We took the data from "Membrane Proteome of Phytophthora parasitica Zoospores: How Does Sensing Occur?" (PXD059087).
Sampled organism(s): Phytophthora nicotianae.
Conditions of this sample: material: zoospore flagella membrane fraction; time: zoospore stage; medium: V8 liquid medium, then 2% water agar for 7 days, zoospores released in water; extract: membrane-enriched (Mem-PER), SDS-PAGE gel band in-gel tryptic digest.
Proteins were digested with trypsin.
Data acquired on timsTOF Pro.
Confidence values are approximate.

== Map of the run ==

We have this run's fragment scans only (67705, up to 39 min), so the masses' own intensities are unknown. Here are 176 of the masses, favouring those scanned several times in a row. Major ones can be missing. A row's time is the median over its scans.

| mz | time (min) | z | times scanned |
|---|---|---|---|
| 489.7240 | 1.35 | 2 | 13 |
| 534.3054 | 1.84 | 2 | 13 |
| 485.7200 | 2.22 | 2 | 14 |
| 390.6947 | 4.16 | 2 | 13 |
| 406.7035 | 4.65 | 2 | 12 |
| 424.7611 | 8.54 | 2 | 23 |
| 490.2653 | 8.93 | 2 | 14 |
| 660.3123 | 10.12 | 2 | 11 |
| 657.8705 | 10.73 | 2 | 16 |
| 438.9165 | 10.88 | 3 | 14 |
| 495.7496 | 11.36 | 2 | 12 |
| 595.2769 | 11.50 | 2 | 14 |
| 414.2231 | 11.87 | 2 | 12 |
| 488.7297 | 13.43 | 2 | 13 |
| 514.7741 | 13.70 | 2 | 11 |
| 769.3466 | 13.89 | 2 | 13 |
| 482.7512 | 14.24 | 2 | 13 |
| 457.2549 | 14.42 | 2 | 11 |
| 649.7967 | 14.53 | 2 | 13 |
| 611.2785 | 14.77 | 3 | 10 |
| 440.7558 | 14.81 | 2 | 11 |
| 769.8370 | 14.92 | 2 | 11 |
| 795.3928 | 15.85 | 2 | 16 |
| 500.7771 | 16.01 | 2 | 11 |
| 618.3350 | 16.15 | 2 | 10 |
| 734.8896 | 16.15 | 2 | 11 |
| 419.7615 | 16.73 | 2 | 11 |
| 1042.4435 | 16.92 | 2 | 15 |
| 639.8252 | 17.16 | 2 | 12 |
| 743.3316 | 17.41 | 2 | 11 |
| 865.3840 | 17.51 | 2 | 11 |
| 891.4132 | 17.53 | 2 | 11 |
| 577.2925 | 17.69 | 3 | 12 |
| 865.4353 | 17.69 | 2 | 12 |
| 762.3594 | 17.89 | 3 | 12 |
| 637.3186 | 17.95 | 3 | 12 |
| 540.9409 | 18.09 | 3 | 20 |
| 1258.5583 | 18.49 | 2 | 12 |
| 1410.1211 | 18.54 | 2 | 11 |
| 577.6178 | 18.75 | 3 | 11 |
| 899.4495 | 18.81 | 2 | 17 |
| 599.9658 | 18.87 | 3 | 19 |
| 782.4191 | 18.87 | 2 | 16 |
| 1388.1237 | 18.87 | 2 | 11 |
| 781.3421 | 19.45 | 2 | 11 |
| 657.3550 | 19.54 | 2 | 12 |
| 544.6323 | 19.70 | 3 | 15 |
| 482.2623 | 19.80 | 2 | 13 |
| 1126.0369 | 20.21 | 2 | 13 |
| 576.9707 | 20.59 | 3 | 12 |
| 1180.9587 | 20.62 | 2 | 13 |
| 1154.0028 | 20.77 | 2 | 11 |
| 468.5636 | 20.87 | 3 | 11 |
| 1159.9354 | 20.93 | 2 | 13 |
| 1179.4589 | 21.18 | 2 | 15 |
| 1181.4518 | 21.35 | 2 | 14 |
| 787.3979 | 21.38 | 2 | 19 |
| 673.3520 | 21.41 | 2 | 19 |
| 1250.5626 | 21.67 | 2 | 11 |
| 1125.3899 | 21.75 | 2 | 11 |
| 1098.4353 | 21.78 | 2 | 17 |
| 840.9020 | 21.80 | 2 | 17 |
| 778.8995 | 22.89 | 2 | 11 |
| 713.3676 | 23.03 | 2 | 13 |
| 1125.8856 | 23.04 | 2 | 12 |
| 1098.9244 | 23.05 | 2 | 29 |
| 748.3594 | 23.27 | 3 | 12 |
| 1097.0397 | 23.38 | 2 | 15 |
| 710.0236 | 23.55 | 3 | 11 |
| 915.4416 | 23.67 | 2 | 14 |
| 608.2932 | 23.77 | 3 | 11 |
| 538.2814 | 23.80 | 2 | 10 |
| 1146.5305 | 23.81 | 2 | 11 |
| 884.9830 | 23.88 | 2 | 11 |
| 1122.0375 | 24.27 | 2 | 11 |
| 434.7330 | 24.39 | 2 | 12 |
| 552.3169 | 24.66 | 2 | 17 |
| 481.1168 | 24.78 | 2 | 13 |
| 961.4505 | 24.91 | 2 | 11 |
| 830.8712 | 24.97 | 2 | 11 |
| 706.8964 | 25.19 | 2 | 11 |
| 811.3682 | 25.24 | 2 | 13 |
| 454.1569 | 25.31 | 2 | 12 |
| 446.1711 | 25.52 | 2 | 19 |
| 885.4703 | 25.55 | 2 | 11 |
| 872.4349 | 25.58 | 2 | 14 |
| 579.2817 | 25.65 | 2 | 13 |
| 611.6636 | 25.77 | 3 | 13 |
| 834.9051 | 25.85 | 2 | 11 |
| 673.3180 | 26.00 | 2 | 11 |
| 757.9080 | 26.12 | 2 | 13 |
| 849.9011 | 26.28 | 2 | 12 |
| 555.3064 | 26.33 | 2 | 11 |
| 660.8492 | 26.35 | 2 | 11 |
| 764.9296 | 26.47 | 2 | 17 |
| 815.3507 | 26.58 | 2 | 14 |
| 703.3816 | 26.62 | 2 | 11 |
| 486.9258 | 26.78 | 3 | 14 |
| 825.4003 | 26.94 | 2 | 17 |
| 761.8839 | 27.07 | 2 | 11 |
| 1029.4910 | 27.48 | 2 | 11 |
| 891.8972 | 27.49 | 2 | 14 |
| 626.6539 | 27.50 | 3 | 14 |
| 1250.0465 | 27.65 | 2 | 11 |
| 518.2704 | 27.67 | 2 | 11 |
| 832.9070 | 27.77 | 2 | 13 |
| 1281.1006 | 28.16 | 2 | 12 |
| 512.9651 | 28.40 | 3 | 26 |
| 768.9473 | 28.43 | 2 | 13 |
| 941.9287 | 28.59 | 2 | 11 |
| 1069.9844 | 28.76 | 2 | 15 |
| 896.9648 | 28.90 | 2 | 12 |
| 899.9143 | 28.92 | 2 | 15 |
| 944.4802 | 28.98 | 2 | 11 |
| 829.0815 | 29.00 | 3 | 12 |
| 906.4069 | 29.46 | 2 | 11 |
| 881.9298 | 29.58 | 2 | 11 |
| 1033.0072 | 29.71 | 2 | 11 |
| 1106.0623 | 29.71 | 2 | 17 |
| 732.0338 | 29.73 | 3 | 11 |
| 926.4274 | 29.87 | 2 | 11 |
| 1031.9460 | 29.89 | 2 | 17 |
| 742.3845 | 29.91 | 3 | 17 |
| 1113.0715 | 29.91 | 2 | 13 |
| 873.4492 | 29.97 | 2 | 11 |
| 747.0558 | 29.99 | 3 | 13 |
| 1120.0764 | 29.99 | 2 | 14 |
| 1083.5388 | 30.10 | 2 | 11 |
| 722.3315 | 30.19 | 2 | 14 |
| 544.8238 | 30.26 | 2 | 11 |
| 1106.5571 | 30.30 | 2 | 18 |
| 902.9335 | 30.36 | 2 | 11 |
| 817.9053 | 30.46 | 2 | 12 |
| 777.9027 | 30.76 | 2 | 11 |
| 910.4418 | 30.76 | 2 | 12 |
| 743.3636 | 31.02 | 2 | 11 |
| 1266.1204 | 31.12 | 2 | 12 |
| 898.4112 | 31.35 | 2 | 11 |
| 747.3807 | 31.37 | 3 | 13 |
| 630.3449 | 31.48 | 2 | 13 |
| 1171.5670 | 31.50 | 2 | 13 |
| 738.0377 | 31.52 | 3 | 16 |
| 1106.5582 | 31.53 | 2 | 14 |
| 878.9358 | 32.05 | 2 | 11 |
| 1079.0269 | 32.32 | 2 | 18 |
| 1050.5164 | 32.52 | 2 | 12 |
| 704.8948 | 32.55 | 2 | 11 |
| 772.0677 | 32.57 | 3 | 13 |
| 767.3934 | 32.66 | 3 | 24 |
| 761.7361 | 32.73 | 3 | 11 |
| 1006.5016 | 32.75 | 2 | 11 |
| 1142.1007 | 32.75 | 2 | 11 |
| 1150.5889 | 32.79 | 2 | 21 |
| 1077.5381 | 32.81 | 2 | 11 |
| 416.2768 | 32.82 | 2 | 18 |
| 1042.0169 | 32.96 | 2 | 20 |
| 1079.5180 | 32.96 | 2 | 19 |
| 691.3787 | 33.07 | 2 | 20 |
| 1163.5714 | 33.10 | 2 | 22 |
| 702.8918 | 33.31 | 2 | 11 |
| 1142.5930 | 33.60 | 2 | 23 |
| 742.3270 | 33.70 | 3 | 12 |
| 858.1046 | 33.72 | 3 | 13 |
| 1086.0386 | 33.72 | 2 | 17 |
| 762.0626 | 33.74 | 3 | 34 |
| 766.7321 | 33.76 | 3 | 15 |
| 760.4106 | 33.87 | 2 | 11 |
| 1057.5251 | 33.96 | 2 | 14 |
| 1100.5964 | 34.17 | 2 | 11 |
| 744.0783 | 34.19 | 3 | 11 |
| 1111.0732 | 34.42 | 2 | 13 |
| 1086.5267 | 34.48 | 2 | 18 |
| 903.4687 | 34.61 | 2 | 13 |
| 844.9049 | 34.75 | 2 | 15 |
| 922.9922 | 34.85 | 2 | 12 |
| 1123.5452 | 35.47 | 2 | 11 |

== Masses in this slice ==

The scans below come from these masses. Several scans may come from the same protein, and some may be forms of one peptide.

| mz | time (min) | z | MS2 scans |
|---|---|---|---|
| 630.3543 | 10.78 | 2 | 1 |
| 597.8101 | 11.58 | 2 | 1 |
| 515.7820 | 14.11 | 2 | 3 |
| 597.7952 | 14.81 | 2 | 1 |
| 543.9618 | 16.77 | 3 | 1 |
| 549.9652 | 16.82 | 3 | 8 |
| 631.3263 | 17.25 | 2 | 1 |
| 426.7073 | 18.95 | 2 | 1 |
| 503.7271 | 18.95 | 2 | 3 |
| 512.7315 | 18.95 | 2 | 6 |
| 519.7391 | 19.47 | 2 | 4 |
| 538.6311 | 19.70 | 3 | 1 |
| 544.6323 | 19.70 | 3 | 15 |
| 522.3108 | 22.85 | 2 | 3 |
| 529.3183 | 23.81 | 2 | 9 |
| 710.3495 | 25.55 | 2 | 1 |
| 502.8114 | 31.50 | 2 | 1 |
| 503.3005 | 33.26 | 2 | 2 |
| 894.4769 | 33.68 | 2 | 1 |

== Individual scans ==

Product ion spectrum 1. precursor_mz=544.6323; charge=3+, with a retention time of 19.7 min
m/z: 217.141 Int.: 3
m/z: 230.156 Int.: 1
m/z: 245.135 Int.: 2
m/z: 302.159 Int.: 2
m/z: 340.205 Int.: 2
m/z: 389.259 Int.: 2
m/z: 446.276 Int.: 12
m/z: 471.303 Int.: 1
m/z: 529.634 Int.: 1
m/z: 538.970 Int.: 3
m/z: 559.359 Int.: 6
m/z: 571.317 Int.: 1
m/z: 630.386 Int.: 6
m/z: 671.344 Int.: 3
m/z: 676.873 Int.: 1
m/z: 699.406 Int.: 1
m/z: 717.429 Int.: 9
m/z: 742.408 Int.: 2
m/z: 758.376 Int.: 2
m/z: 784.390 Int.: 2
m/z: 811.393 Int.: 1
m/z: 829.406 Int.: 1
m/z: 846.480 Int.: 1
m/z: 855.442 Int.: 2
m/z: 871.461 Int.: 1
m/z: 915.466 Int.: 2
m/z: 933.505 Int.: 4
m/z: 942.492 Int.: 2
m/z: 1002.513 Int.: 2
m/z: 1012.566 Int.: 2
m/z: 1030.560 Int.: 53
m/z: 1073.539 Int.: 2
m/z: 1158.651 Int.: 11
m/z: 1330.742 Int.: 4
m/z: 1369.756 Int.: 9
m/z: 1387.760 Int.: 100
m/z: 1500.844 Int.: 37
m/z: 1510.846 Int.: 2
Annotation: 389.259 = y3; 446.276 = y4; 559.359 = y5; 717.429 = y7; 846.480 = y8; 933.505 = y9; 1030.560 = y10; 1158.651 = y11; 1330.742 = y13; 1387.760 = y14; 1500.844 = y15; 245.135 = b2; 302.159 = b3; 915.466 = b9; 1073.539 = b11; 571.317 = y11-NH3^2; 1369.756 = y14-H2O; 742.408 = y15-NH3^2; 217.141 = a2
Sequences that fit: {"MLGATKPSESALGTIR": 0.99}

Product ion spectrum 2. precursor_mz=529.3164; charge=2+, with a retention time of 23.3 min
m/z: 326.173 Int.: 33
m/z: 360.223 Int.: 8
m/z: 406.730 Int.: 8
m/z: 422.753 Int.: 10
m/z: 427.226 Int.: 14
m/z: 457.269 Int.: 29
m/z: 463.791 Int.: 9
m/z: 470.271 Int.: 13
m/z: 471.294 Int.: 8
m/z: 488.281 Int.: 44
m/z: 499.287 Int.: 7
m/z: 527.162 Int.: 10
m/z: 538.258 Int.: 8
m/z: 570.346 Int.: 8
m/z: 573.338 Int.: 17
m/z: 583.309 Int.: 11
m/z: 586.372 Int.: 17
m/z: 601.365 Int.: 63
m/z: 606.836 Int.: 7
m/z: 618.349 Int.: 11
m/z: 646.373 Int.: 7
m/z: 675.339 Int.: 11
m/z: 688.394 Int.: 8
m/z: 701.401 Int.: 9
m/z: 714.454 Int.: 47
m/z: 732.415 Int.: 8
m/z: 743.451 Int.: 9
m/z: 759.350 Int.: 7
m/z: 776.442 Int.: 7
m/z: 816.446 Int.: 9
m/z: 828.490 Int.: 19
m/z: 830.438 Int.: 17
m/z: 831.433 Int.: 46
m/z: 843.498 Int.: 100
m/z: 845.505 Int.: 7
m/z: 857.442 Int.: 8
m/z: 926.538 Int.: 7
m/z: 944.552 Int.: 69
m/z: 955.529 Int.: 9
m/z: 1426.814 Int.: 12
Annotation: 360.223 = y4; 488.281 = y6; 601.365 = y7; 714.454 = y8; 843.498 = y9; 944.552 = y10; 457.269 = b4; 570.346 = b5; 926.538 = y10-H2O; 326.173 = b3-H2O
Sequences that fit: {"LTEIIGAVGGK": 0.99}

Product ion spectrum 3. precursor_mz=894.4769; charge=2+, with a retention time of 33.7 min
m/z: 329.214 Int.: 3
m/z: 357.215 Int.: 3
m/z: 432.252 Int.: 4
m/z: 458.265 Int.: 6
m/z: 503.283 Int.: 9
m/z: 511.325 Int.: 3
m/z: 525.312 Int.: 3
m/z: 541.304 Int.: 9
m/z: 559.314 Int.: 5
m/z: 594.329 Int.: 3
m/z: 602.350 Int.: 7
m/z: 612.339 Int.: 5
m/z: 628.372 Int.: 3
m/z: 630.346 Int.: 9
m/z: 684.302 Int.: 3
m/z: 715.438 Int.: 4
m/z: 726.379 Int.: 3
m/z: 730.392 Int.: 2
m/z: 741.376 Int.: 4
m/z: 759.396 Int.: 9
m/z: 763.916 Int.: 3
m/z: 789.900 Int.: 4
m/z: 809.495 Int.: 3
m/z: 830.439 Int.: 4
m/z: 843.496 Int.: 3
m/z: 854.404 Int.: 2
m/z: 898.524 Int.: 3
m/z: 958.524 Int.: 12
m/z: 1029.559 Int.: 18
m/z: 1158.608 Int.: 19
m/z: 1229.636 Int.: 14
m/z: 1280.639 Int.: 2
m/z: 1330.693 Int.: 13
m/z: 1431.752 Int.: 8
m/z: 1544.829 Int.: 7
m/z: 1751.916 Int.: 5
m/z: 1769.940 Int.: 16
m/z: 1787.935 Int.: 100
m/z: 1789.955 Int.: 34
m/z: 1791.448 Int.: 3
Annotation: 432.252 = y4; 503.283 = y5; 602.350 = y6; 715.438 = y7; 843.496 = y8; 958.524 = y9; 1029.559 = y10; 1158.608 = y11; 1229.636 = y12; 1330.693 = y13; 1431.752 = y14; 1544.829 = y15; 357.215 = b4; 458.265 = b5; 559.314 = b6; 630.346 = b7; 759.396 = b8; 830.439 = b9; 763.916 = y15-H2O^2; 541.304 = b6-H2O; 612.339 = b7-H2O; 741.376 = b8-H2O
Sequences that fit: {"SGVLTTAEADQIVAGLDK": 0.99}

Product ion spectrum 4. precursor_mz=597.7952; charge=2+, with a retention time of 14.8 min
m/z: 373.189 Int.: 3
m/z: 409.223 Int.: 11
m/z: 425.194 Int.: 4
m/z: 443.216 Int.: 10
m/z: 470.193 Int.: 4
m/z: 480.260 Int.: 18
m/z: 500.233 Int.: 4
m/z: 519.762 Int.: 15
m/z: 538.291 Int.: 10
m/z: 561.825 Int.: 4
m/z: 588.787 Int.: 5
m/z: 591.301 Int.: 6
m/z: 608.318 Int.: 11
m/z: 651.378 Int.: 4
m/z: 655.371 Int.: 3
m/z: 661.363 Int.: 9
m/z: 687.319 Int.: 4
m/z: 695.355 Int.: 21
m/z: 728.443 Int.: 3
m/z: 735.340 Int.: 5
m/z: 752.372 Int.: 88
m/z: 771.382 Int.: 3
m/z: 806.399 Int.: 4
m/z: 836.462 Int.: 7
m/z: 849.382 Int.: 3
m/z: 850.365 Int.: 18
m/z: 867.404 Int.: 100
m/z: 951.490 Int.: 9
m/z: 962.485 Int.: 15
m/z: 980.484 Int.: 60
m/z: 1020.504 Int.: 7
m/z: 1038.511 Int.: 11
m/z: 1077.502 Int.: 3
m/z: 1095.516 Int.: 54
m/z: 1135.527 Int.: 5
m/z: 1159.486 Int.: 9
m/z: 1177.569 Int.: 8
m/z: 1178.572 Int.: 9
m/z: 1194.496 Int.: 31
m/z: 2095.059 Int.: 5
Annotation: 409.223 = y3; 480.260 = y4; 608.318 = y5; 695.355 = y6; 752.372 = y7; 867.404 = y8; 980.484 = y9; 1095.516 = y10; 443.216 = b4; 500.233 = b5; 591.301 = y5-NH3; 735.340 = y7-NH3; 849.382 = y8-H2O; 850.365 = y8-NH3; 425.194 = y8-H2O^2; 962.485 = y9-H2O; 1077.502 = y10-H2O; 588.787 = precursor-H2O^2
Sequences that fit: {"VDLDGSQAYAR": 0.99}

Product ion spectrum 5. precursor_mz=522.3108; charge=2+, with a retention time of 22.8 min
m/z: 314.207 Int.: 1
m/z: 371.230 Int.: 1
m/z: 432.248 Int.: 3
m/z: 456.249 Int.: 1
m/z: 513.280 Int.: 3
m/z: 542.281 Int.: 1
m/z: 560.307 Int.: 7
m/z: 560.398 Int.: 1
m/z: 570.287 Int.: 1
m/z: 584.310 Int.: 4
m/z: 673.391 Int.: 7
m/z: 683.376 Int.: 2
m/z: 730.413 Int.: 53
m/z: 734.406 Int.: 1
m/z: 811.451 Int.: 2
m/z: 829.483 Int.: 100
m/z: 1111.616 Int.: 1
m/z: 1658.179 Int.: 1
Annotation: 432.248 = y4; 560.307 = y5; 673.391 = y6; 730.413 = y7; 829.483 = y8; 314.207 = b3; 371.230 = b4
Sequences that fit: {"TIVGIQDGLK": 0.99}

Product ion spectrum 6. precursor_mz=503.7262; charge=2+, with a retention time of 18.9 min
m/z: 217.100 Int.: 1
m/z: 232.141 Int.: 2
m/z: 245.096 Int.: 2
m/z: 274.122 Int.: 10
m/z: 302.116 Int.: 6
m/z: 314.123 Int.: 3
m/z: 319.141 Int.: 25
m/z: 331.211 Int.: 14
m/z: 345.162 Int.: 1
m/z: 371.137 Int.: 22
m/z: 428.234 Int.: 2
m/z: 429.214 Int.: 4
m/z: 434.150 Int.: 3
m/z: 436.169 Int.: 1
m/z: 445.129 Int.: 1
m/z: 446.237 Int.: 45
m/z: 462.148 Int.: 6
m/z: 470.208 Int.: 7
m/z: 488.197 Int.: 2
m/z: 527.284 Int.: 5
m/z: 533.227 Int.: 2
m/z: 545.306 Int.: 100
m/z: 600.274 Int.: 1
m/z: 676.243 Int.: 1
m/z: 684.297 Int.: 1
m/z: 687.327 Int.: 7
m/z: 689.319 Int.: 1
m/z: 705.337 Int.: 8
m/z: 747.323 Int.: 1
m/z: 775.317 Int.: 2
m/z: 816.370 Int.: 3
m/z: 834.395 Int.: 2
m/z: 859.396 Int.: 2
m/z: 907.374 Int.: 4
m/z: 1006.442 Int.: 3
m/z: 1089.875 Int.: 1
Annotation: 232.141 = y2; 331.211 = y3; 446.237 = y4; 545.306 = y5; 705.337 = y6; 302.116 = b3; 462.148 = b4; 676.243 = b6; 775.317 = b7; 428.234 = y4-H2O; 429.214 = y4-NH3; 687.327 = y6-H2O; 834.395 = y7-H2O; 274.122 = a3; 434.150 = a4; 1006.442 = precursor
Sequences that fit: {"GD(-18.01)FC(+57.02)VDVGR": 0.80}

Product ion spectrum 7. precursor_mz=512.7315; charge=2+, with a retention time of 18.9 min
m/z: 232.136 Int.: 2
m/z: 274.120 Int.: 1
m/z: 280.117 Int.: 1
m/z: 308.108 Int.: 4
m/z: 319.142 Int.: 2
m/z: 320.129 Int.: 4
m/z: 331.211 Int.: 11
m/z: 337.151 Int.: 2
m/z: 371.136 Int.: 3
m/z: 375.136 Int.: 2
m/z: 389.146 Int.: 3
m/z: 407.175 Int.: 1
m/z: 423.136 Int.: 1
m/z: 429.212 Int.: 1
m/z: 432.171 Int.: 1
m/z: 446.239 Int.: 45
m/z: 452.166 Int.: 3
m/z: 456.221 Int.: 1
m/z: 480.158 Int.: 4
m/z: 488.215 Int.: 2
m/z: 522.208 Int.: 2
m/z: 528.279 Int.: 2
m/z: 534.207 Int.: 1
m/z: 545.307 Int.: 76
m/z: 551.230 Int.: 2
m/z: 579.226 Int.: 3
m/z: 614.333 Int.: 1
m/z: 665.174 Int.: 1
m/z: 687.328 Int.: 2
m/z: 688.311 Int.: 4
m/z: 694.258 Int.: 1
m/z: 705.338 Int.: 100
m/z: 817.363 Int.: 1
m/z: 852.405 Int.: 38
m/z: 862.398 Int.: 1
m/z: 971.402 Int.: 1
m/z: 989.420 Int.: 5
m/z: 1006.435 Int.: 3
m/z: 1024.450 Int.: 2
Annotation: 331.211 = y3; 446.239 = y4; 545.307 = y5; 705.338 = y6; 852.405 = y7; 320.129 = b3; 480.158 = b4; 579.226 = b5; 694.258 = b6; 429.212 = y4-NH3; 528.279 = y5-NH3; 687.328 = y6-H2O; 688.311 = y6-NH3; 452.166 = a4; 551.230 = a5; 308.108 = int FC(+57.02); 375.136 = int C(+57.02)VD; 407.175 = int FC(+57.02)V; 423.136 = int DFC(+57.02); 522.208 = int DFC(+57.02)V
Sequences that fit: {"GDFC(+57.02)VDVGR": 0.99}

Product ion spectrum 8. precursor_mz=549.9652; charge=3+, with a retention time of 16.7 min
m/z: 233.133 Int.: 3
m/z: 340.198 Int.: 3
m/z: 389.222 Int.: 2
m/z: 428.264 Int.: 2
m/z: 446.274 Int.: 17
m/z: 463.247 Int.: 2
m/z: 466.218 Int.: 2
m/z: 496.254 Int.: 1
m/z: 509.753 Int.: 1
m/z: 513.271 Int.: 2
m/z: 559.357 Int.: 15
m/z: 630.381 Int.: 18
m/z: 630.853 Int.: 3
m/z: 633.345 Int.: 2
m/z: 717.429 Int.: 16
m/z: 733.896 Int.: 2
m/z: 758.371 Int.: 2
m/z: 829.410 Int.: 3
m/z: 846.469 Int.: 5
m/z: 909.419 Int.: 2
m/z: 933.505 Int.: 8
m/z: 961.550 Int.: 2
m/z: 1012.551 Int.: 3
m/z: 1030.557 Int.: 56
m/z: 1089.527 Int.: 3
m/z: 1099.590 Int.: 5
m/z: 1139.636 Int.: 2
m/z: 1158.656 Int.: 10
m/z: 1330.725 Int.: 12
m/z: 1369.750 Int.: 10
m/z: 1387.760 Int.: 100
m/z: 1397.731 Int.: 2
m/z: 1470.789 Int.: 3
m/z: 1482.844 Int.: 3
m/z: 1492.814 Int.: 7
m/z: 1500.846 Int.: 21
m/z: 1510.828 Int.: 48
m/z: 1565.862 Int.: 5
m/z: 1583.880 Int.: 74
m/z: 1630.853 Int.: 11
Compared with scan 1, this peptide measures about 16.00 Da heavier. The peaks in common include scan 1's y7, y8, y9, y10, y11, y13, y14 and y15. Moved by the same mass: scan 1's b11 to 1089.527.
Annotation: 446.274 = y4; 559.357 = y5; 717.429 = y7; 846.469 = y8; 933.505 = y9; 1030.557 = y10; 1158.656 = y11; 1330.725 = y13; 1387.760 = y14; 1500.846 = y15; 509.753 = b10^2; 1089.527 = b11; 428.264 = y4-H2O; 1012.551 = y10-H2O; 1369.750 = y14-H2O; 1482.844 = y15-H2O; 233.133 = a2
Sequences that fit: {"M(+15.99)LGATKPSESALGTIR": 0.99}

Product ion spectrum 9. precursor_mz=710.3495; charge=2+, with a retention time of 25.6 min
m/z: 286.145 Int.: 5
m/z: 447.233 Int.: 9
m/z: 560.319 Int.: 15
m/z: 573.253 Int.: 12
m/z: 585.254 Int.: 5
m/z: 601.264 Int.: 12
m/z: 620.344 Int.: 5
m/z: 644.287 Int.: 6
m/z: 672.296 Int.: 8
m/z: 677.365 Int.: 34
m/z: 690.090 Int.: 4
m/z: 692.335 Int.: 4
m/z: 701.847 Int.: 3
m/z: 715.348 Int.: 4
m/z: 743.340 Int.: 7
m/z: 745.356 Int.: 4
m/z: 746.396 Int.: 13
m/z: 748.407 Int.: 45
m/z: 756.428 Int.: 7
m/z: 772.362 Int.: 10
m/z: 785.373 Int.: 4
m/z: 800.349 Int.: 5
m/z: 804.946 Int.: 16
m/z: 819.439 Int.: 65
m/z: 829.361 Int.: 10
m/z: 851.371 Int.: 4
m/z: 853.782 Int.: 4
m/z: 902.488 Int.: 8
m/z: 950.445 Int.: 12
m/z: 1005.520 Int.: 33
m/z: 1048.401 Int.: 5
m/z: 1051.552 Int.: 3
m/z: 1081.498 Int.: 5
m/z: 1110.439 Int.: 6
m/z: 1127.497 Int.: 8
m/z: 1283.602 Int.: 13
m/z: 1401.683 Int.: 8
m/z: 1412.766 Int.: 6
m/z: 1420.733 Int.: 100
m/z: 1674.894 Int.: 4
Annotation: 620.344 = y5; 677.365 = y6; 748.407 = y7; 819.439 = y8; 1005.520 = y9; 601.264 = b5; 672.296 = b6; 743.340 = b7; 715.348 = a7
Sequences that fit: {"VGEEWAAGTFQPK": 0.99}

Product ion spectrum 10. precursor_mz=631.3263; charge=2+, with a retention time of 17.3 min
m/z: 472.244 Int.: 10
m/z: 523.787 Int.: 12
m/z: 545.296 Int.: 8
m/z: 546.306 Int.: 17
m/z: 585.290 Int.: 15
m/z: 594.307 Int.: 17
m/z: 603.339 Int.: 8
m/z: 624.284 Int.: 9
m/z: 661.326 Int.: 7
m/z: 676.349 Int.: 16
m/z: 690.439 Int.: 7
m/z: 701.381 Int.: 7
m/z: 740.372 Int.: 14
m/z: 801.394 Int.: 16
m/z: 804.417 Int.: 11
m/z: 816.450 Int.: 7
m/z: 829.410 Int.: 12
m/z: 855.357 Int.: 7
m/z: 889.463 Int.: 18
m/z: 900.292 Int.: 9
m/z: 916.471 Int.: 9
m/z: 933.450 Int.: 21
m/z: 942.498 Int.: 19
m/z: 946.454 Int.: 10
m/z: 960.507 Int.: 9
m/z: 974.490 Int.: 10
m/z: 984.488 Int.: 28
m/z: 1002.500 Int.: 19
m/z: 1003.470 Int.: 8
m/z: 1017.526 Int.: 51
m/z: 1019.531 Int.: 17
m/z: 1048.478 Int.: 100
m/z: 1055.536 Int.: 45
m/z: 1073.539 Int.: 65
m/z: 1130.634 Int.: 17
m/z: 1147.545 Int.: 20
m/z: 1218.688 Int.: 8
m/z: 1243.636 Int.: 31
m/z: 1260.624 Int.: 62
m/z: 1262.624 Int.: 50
Against scan 1, the neutral mass is about 370.24 Da lighter. Recurring here: that scan's b11. Moved by the same mass: scan 1's y13 to 960.507 (y10 here), y14 to 1017.526 (y11 here).
Annotation: 889.463 = y9; 960.507 = y10; 1017.526 = y11; 1002.500 = b10; 1073.539 = b11; 942.498 = y10-H2O; 472.244 = y10-NH3^2; 984.488 = b10-H2O; 1055.536 = b11-H2O; 585.290 = int PSESAL
Sequences that fit: {"MLGATKPSESALG": 0.90}

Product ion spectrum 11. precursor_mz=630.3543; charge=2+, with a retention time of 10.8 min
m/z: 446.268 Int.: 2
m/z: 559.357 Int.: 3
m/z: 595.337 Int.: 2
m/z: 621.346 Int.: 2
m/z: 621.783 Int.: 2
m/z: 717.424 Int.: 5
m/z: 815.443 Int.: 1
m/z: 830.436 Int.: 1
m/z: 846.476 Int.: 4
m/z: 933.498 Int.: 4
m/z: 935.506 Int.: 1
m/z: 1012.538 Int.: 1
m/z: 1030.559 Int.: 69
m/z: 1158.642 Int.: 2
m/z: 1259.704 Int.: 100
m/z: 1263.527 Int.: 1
Against scan 1, this peptide measures about 372.18 Da lighter. Shared peaks include scan 1's y4, y5, y7, y8, y9, y10 and y11.
Annotation: 446.268 = y4; 559.357 = y5; 717.424 = y7; 846.476 = y8; 933.498 = y9; 1030.559 = y10; 1158.642 = y11; 1012.538 = y10-H2O; 621.346 = precursor-H2O^2
Sequences that fit: {"TKPSESALGTIR": 0.99}

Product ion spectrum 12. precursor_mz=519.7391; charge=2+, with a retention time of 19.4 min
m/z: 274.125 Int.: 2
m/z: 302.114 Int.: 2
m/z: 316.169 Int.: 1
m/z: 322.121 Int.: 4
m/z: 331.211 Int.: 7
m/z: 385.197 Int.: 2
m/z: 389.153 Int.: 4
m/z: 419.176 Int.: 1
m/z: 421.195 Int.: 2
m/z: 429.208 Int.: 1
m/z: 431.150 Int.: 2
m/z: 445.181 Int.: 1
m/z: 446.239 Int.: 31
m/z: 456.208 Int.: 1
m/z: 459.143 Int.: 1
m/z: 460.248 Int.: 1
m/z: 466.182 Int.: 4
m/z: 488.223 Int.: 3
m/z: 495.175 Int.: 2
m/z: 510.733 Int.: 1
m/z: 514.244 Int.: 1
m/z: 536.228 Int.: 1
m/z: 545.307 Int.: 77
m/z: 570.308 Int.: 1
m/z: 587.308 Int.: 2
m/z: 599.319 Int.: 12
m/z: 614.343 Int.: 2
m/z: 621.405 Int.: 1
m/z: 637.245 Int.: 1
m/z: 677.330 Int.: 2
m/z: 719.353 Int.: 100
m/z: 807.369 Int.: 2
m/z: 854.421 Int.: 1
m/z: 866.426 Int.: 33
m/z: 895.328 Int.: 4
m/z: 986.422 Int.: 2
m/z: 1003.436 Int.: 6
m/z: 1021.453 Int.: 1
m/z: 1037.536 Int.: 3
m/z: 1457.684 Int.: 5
Relative to scan 7, the neutral mass is about 14.02 Da heavier. Shared peaks include scan 7's y3, y4 and y5. Moved by the same mass: that scan's y6 to 719.353, y7 to 866.426.
Annotation: 331.211 = y3; 446.239 = y4; 545.307 = y5; 719.353 = y6; 866.426 = y7; 429.208 = y4-NH3; 302.114 = b3-H2O; 510.733 = precursor-H2O^2; 274.125 = int C(+71.04)V; 389.153 = int C(+71.04)VD; 421.195 = int FC(+71.04)V; 488.223 = int C(+71.04)VDV
Sequences that fit: {"GDFC(+71.04)VDVGR": 0.90}

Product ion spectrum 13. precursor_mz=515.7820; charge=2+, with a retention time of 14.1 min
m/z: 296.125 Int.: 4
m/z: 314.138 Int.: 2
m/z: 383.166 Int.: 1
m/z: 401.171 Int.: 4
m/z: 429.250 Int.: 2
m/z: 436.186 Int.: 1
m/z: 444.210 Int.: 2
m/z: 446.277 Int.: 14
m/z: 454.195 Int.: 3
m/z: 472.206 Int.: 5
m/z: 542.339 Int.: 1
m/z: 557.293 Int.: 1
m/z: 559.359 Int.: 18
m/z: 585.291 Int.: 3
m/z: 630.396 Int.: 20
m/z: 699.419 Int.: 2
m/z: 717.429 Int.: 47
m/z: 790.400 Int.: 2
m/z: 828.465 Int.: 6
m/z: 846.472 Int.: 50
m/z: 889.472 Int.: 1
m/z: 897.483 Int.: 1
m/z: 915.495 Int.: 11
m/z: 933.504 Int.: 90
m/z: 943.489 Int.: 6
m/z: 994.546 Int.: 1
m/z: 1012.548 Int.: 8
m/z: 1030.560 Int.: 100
Against scan 11, this peptide measures about 229.14 Da lighter. Recurring here: that scan's y4, y5, y7, y8 and y9.
Annotation: 446.277 = y4; 559.359 = y5; 630.396 = y6; 717.429 = y7; 846.472 = y8; 933.504 = y9; 314.138 = b3; 401.171 = b4; 472.206 = b5; 585.291 = b6; 429.250 = y4-NH3; 699.419 = y7-H2O; 828.465 = y8-H2O; 915.495 = y9-H2O; 296.125 = b3-H2O; 454.195 = b5-H2O; 444.210 = a5; 557.293 = a6; 1030.560 = precursor
Sequences that fit: {"PSESALGTIR": 0.99}

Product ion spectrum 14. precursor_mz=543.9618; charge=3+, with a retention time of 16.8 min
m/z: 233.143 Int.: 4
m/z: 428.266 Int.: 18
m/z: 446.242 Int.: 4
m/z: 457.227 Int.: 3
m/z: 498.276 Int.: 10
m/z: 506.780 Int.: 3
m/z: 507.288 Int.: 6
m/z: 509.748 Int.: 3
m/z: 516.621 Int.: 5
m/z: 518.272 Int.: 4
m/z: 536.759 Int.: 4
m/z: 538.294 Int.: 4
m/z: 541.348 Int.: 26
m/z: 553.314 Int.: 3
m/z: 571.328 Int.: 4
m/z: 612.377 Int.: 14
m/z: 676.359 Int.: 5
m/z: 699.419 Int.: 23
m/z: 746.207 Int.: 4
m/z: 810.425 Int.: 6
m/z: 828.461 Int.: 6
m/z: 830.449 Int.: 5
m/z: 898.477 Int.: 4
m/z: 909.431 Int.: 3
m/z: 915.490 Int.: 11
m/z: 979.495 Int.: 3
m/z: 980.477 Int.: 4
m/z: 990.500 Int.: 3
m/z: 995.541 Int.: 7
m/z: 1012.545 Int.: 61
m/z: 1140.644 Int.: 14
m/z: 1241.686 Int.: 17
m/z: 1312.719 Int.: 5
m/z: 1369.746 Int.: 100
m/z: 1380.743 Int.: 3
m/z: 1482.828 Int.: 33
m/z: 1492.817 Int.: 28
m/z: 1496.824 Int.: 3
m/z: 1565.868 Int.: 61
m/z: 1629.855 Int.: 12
Compared with scan 8, the neutral mass is about 18.01 Da lighter. The peaks in common include scan 8's b10^2. Moved by the same mass: scan 8's y4 to 428.266, y5 to 541.348, y7 to 699.419, y8 to 828.461, y9 to 915.490.
Annotation: 428.266 = y4; 541.348 = y5; 612.377 = y6; 699.419 = y7; 828.461 = y8; 915.490 = y9; 1012.545 = y10; 506.780 = y10^2; 1140.644 = y11; 1241.686 = y12; 1312.719 = y13; 1369.746 = y14; 1482.828 = y15; 509.748 = b10^2; 898.477 = y9-NH3; 457.227 = b9-H2O^2; 536.759 = b11-NH3^2
Sequences that fit: {"M(+15.99)LGATKPSESALGT(-18.01)IR": 0.85}

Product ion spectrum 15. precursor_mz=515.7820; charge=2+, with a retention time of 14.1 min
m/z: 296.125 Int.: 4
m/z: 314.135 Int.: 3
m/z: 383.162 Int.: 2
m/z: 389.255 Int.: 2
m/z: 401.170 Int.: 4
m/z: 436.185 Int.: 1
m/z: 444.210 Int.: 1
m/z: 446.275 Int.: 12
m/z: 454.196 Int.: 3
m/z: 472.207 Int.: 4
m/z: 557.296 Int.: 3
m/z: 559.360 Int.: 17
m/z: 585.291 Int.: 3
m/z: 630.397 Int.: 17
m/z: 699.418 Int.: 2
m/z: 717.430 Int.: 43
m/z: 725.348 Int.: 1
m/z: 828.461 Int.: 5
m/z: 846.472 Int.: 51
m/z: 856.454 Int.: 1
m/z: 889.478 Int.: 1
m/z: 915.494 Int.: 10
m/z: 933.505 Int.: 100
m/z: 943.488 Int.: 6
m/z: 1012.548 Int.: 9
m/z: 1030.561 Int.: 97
Same precursor as scan 13 and at about the same time. Shared peaks include that scan's b5, b6, y4, y5, y6, y7, y8 and y9.
Annotation: 389.255 = y3; 446.275 = y4; 559.360 = y5; 630.397 = y6; 717.430 = y7; 846.472 = y8; 933.505 = y9; 314.135 = b3; 401.170 = b4; 472.207 = b5; 585.291 = b6; 856.454 = b9; 699.418 = y7-H2O; 828.461 = y8-H2O; 915.494 = y9-H2O; 296.125 = b3-H2O; 383.162 = b4-H2O; 454.196 = b5-H2O; 725.348 = b8-H2O; 444.210 = a5; 557.296 = a6; 1030.561 = precursor
Sequences that fit: {"PSESALGTIR": 0.99}

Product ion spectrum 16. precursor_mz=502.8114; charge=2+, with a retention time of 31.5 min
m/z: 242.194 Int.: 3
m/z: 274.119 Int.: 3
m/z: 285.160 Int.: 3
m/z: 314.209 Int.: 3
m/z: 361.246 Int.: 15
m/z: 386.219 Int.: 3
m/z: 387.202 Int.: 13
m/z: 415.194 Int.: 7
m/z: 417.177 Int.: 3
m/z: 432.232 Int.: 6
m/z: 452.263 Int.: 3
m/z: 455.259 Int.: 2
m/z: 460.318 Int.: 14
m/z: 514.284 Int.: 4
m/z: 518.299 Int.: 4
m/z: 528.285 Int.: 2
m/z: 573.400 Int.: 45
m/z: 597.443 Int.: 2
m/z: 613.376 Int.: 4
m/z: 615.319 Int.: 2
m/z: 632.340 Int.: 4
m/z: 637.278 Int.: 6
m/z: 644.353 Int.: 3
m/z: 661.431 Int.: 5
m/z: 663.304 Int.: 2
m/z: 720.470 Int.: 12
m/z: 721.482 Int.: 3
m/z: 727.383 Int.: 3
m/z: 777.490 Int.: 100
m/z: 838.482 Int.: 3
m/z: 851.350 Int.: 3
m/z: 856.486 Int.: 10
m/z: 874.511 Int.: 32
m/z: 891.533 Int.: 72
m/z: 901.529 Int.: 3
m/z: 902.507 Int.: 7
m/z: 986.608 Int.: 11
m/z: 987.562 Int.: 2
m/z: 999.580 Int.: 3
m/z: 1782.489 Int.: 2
Annotation: 361.246 = y3; 460.318 = y4; 573.400 = y5; 720.470 = y6; 777.490 = y7; 891.533 = y8; 285.160 = b3; 432.232 = b4; 874.511 = y8-NH3; 415.194 = b4-NH3; 528.285 = b5-NH3; 314.209 = int LVT
Sequences that fit: {"LNGFLVTLK": 0.99}

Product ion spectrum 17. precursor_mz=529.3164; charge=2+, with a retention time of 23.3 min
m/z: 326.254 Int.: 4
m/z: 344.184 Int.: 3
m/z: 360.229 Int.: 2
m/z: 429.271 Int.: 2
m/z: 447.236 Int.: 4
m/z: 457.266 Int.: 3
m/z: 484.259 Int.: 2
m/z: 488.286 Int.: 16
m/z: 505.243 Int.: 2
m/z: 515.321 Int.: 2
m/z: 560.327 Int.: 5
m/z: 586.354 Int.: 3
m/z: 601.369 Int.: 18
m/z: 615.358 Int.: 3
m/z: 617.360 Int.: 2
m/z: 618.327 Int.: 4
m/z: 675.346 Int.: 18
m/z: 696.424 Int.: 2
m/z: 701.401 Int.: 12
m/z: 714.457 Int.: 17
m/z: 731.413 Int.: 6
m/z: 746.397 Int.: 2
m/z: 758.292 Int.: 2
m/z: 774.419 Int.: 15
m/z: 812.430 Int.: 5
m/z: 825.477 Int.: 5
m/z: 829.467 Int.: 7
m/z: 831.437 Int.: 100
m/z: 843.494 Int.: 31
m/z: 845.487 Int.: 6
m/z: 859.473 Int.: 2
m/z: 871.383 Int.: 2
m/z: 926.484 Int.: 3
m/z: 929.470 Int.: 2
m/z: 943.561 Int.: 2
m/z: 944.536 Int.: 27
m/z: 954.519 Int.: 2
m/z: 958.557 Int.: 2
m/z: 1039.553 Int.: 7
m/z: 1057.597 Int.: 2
The same precursor as scan 2 and at about the same time. The peaks in common include scan 2's b4, y4, y6, y7, y8, y9 and y10.
Annotation: 360.229 = y4; 488.286 = y6; 601.369 = y7; 714.457 = y8; 843.494 = y9; 944.536 = y10; 344.184 = b3; 457.266 = b4; 825.477 = y9-H2O; 429.271 = a4
Sequences that fit: {"LTEIIGAVGGK": 0.99}

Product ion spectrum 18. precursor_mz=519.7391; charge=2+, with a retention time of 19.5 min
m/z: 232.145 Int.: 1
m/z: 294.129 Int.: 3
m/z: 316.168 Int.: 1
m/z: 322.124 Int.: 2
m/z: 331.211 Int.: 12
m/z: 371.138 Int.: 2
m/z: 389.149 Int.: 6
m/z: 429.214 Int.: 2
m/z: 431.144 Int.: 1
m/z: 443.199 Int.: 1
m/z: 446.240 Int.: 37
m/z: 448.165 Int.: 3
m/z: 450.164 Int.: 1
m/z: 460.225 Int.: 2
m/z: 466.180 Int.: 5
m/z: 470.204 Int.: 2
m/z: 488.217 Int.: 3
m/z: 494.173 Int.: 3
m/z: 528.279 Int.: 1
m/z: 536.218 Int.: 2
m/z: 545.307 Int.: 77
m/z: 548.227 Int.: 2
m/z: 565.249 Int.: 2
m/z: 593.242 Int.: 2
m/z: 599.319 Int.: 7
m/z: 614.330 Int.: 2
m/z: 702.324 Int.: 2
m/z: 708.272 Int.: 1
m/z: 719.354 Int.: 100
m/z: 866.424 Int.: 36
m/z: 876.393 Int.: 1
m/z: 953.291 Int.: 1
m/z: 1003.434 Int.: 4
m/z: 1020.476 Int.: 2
Same precursor as scan 12 and at about the same time. The peaks in common include scan 12's y3, y4, y5, y6 and y7.
Annotation: 232.145 = y2; 331.211 = y3; 446.240 = y4; 545.307 = y5; 719.354 = y6; 866.424 = y7; 494.173 = b4; 593.242 = b5; 708.272 = b6; 429.214 = y4-NH3; 528.279 = y5-NH3; 702.324 = y6-NH3; 466.180 = a4; 565.249 = a5; 294.129 = int FC(+71.04)-CO; 322.124 = int FC(+71.04); 389.149 = int C(+71.04)VD; 488.217 = int C(+71.04)VDV; 536.218 = int DFC(+71.04)V
Sequences that fit: {"GDFC(+71.04)VDVGR": 0.90}

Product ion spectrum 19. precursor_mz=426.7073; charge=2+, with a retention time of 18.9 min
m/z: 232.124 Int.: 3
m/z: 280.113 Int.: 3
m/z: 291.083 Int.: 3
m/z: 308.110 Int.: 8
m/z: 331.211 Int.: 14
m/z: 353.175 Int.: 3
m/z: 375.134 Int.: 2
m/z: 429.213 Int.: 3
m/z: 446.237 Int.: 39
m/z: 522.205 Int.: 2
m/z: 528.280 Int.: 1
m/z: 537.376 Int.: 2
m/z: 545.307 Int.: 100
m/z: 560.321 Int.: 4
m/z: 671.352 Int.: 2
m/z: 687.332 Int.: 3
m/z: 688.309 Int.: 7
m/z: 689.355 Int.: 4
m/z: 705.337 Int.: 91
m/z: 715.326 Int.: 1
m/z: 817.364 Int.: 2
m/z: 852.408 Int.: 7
Against scan 7, this peptide measures about 172.05 Da lighter. The peaks in common include scan 7's y3, y4, y5 and y6. Shifted by that mass: that scan's b4 to 308.110 (b2 here), b6 to 522.205 (b4 here).
Annotation: 331.211 = y3; 446.237 = y4; 545.307 = y5; 705.337 = y6; 353.175 = y6^2; 308.110 = b2; 522.205 = b4; 429.213 = y4-NH3; 528.280 = y5-NH3; 687.332 = y6-H2O; 688.309 = y6-NH3; 280.113 = a2; 852.408 = precursor; 375.134 = int C(+57.02)VD
Sequences that fit: {"FC(+57.02)VDVGR": 0.99}

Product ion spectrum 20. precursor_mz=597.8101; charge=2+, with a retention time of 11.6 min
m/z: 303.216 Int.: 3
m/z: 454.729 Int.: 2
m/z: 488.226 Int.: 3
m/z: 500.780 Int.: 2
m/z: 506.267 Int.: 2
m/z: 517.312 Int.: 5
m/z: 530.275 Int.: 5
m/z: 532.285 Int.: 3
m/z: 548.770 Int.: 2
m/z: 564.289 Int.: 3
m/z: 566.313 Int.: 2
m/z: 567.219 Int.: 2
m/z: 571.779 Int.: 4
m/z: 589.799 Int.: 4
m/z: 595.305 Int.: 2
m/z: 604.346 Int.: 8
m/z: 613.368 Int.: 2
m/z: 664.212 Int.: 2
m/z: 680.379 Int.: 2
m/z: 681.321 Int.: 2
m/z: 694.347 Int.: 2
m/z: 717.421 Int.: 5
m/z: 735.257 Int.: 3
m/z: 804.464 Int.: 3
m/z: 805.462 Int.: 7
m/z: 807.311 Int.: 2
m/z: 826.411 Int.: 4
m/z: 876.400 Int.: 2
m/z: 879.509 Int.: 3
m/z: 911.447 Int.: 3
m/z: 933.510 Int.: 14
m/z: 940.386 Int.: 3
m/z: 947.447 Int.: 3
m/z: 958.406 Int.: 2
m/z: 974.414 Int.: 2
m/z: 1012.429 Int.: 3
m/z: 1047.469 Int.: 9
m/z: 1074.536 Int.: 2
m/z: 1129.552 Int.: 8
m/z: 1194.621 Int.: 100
Annotation: 303.216 = y2; 517.312 = y4; 604.346 = y5; 804.464 = y7; 933.510 = y8; 1194.621 = precursor
Sequences that fit: {"FNESLSVDKR": 0.99}

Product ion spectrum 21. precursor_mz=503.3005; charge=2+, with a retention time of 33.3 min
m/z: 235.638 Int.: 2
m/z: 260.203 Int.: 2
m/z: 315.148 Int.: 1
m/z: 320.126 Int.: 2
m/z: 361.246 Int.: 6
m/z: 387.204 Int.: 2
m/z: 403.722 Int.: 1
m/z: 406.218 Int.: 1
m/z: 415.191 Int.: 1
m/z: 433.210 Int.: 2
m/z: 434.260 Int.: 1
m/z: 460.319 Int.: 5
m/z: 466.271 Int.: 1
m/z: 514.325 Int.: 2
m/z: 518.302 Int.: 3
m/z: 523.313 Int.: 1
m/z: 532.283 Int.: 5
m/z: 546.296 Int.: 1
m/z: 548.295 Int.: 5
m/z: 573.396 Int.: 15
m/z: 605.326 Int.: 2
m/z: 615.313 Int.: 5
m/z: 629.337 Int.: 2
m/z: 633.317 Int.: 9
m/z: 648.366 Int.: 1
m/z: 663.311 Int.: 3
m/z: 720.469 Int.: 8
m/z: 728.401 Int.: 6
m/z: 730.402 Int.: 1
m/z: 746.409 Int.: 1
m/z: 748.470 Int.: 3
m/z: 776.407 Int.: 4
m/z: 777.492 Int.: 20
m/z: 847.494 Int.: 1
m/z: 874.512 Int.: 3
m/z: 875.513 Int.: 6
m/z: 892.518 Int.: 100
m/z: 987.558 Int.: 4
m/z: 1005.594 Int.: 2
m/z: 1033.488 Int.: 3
Relative to scan 16, the neutral mass is about 0.98 Da heavier. Shared peaks include that scan's y3, y4, y5, y6 and y7. Moved by the same mass: that scan's b4 to 433.210, y8 to 892.518.
Annotation: 361.246 = y3; 460.319 = y4; 573.396 = y5; 720.469 = y6; 777.492 = y7; 892.518 = y8; 433.210 = b4; 546.296 = b5; 746.409 = b7; 874.512 = y8-H2O; 728.401 = b7-H2O; 518.302 = a5; 320.126 = int N(+0.98)GF
Sequences that fit: {"LN(+0.98)GFLVTLK": 0.99}

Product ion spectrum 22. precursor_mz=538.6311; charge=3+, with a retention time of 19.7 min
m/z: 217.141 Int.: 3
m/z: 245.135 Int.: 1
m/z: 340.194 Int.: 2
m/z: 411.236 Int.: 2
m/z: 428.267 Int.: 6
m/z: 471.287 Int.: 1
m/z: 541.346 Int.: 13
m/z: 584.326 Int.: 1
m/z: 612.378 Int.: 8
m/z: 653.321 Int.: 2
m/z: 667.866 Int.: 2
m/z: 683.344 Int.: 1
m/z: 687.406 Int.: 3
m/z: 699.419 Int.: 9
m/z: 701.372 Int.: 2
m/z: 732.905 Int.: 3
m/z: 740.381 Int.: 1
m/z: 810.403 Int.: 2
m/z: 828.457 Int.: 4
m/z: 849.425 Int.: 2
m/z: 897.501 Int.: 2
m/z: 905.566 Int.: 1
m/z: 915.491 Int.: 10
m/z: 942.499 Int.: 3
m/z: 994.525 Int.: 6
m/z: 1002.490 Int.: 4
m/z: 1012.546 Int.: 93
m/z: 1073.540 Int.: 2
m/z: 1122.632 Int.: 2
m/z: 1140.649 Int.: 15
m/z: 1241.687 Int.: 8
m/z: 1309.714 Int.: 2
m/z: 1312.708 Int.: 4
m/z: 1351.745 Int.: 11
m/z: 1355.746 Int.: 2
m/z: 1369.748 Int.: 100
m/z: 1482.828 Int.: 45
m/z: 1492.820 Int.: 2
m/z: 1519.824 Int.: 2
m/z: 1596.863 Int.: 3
Against scan 14, the neutral mass is about 15.99 Da lighter. Recurring here: that scan's y8, y9, y10, y11, y12, y13, y14 and y15.
Annotation: 428.267 = y4; 541.346 = y5; 612.378 = y6; 699.419 = y7; 828.457 = y8; 915.491 = y9; 1012.546 = y10; 1140.649 = y11; 1241.687 = y12; 1312.708 = y13; 1369.748 = y14; 1482.828 = y15; 245.135 = b2; 1002.490 = b10; 1073.540 = b11; 411.236 = y4-NH3; 994.525 = y10-H2O; 1122.632 = y11-H2O; 1351.745 = y14-H2O; 732.905 = y15-H2O^2; 584.326 = b6-H2O; 217.141 = a2
Sequences that fit: {"MLGATKPSESALGT(-18.01)IR": 0.85}

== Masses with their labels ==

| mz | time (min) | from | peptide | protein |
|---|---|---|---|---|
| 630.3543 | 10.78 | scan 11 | TKPSESALGTIR | Nucleoside diphosphate kinase (W2IY18) |
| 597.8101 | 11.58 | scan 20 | FNESLSVDKR | Argininosuccinate lyase (W2M4L4) |
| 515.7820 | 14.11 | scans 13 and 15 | PSESALGTIR | Nucleoside diphosphate kinase (W2IY18) |
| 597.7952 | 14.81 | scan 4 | VDLDGSQAYAR | Argininosuccinate lyase (W2M4L4) |
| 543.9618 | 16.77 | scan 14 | M(+15.99)LGATKPSESALGT(-18.01)IR | Nucleoside diphosphate kinase (W2IY18) |
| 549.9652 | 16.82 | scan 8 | M(+15.99)LGATKPSESALGTIR | Nucleoside diphosphate kinase (W2IY18) |
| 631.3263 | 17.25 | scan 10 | MLGATKPSESALG | Nucleoside diphosphate kinase (W2IY18) |
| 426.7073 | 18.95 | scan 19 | FC(+57.02)VDVGR | Nucleoside diphosphate kinase (W2IY18) |
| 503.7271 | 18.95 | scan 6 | GD(-18.01)FC(+57.02)VDVGR (uncertain) | Nucleoside diphosphate kinase (W2IY18), if the peptide is right |
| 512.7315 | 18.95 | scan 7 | GDFC(+57.02)VDVGR | Nucleoside diphosphate kinase (W2IY18) |
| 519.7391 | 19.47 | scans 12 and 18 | GDFC(+71.04)VDVGR | Nucleoside diphosphate kinase (W2IY18) |
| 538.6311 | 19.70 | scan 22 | MLGATKPSESALGT(-18.01)IR | Nucleoside diphosphate kinase (W2IY18) |
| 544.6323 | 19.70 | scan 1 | MLGATKPSESALGTIR | Nucleoside diphosphate kinase (W2IY18) |
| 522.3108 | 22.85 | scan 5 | TIVGIQDGLK | Argininosuccinate lyase (W2M4L4) |
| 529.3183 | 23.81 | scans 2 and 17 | LTEIIGAVGGK | Argininosuccinate lyase (W2M4L4) |
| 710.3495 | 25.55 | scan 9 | VGEEWAAGTFQPK | Argininosuccinate lyase (W2M4L4) |
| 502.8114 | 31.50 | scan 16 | LNGFLVTLK | Argininosuccinate lyase (W2M4L4) |
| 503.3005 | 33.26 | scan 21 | LN(+0.98)GFLVTLK | Argininosuccinate lyase (W2M4L4) |
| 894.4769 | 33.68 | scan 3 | SGVLTTAEADQIVAGLDK | Argininosuccinate lyase (W2M4L4) |

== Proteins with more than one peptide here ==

- Scans 1, 7, 8, 10, 11, 12, 13, 14, 15, 18, 19 and 22: 6 peptides of Nucleoside diphosphate kinase (AM587_10009963, W2IY18). These scans cover residues 89-113 of its 151 residues. Scan 6 may belong here too.
- Scans 2, 3, 4, 5, 9, 16, 17, 20 and 21: 7 peptides of Argininosuccinate lyase (L917_00033, W2M4L4). These scans cover residues 47-56, 60-70, 75-105, 119-129, 151-160 and 328-336 of its 481 residues.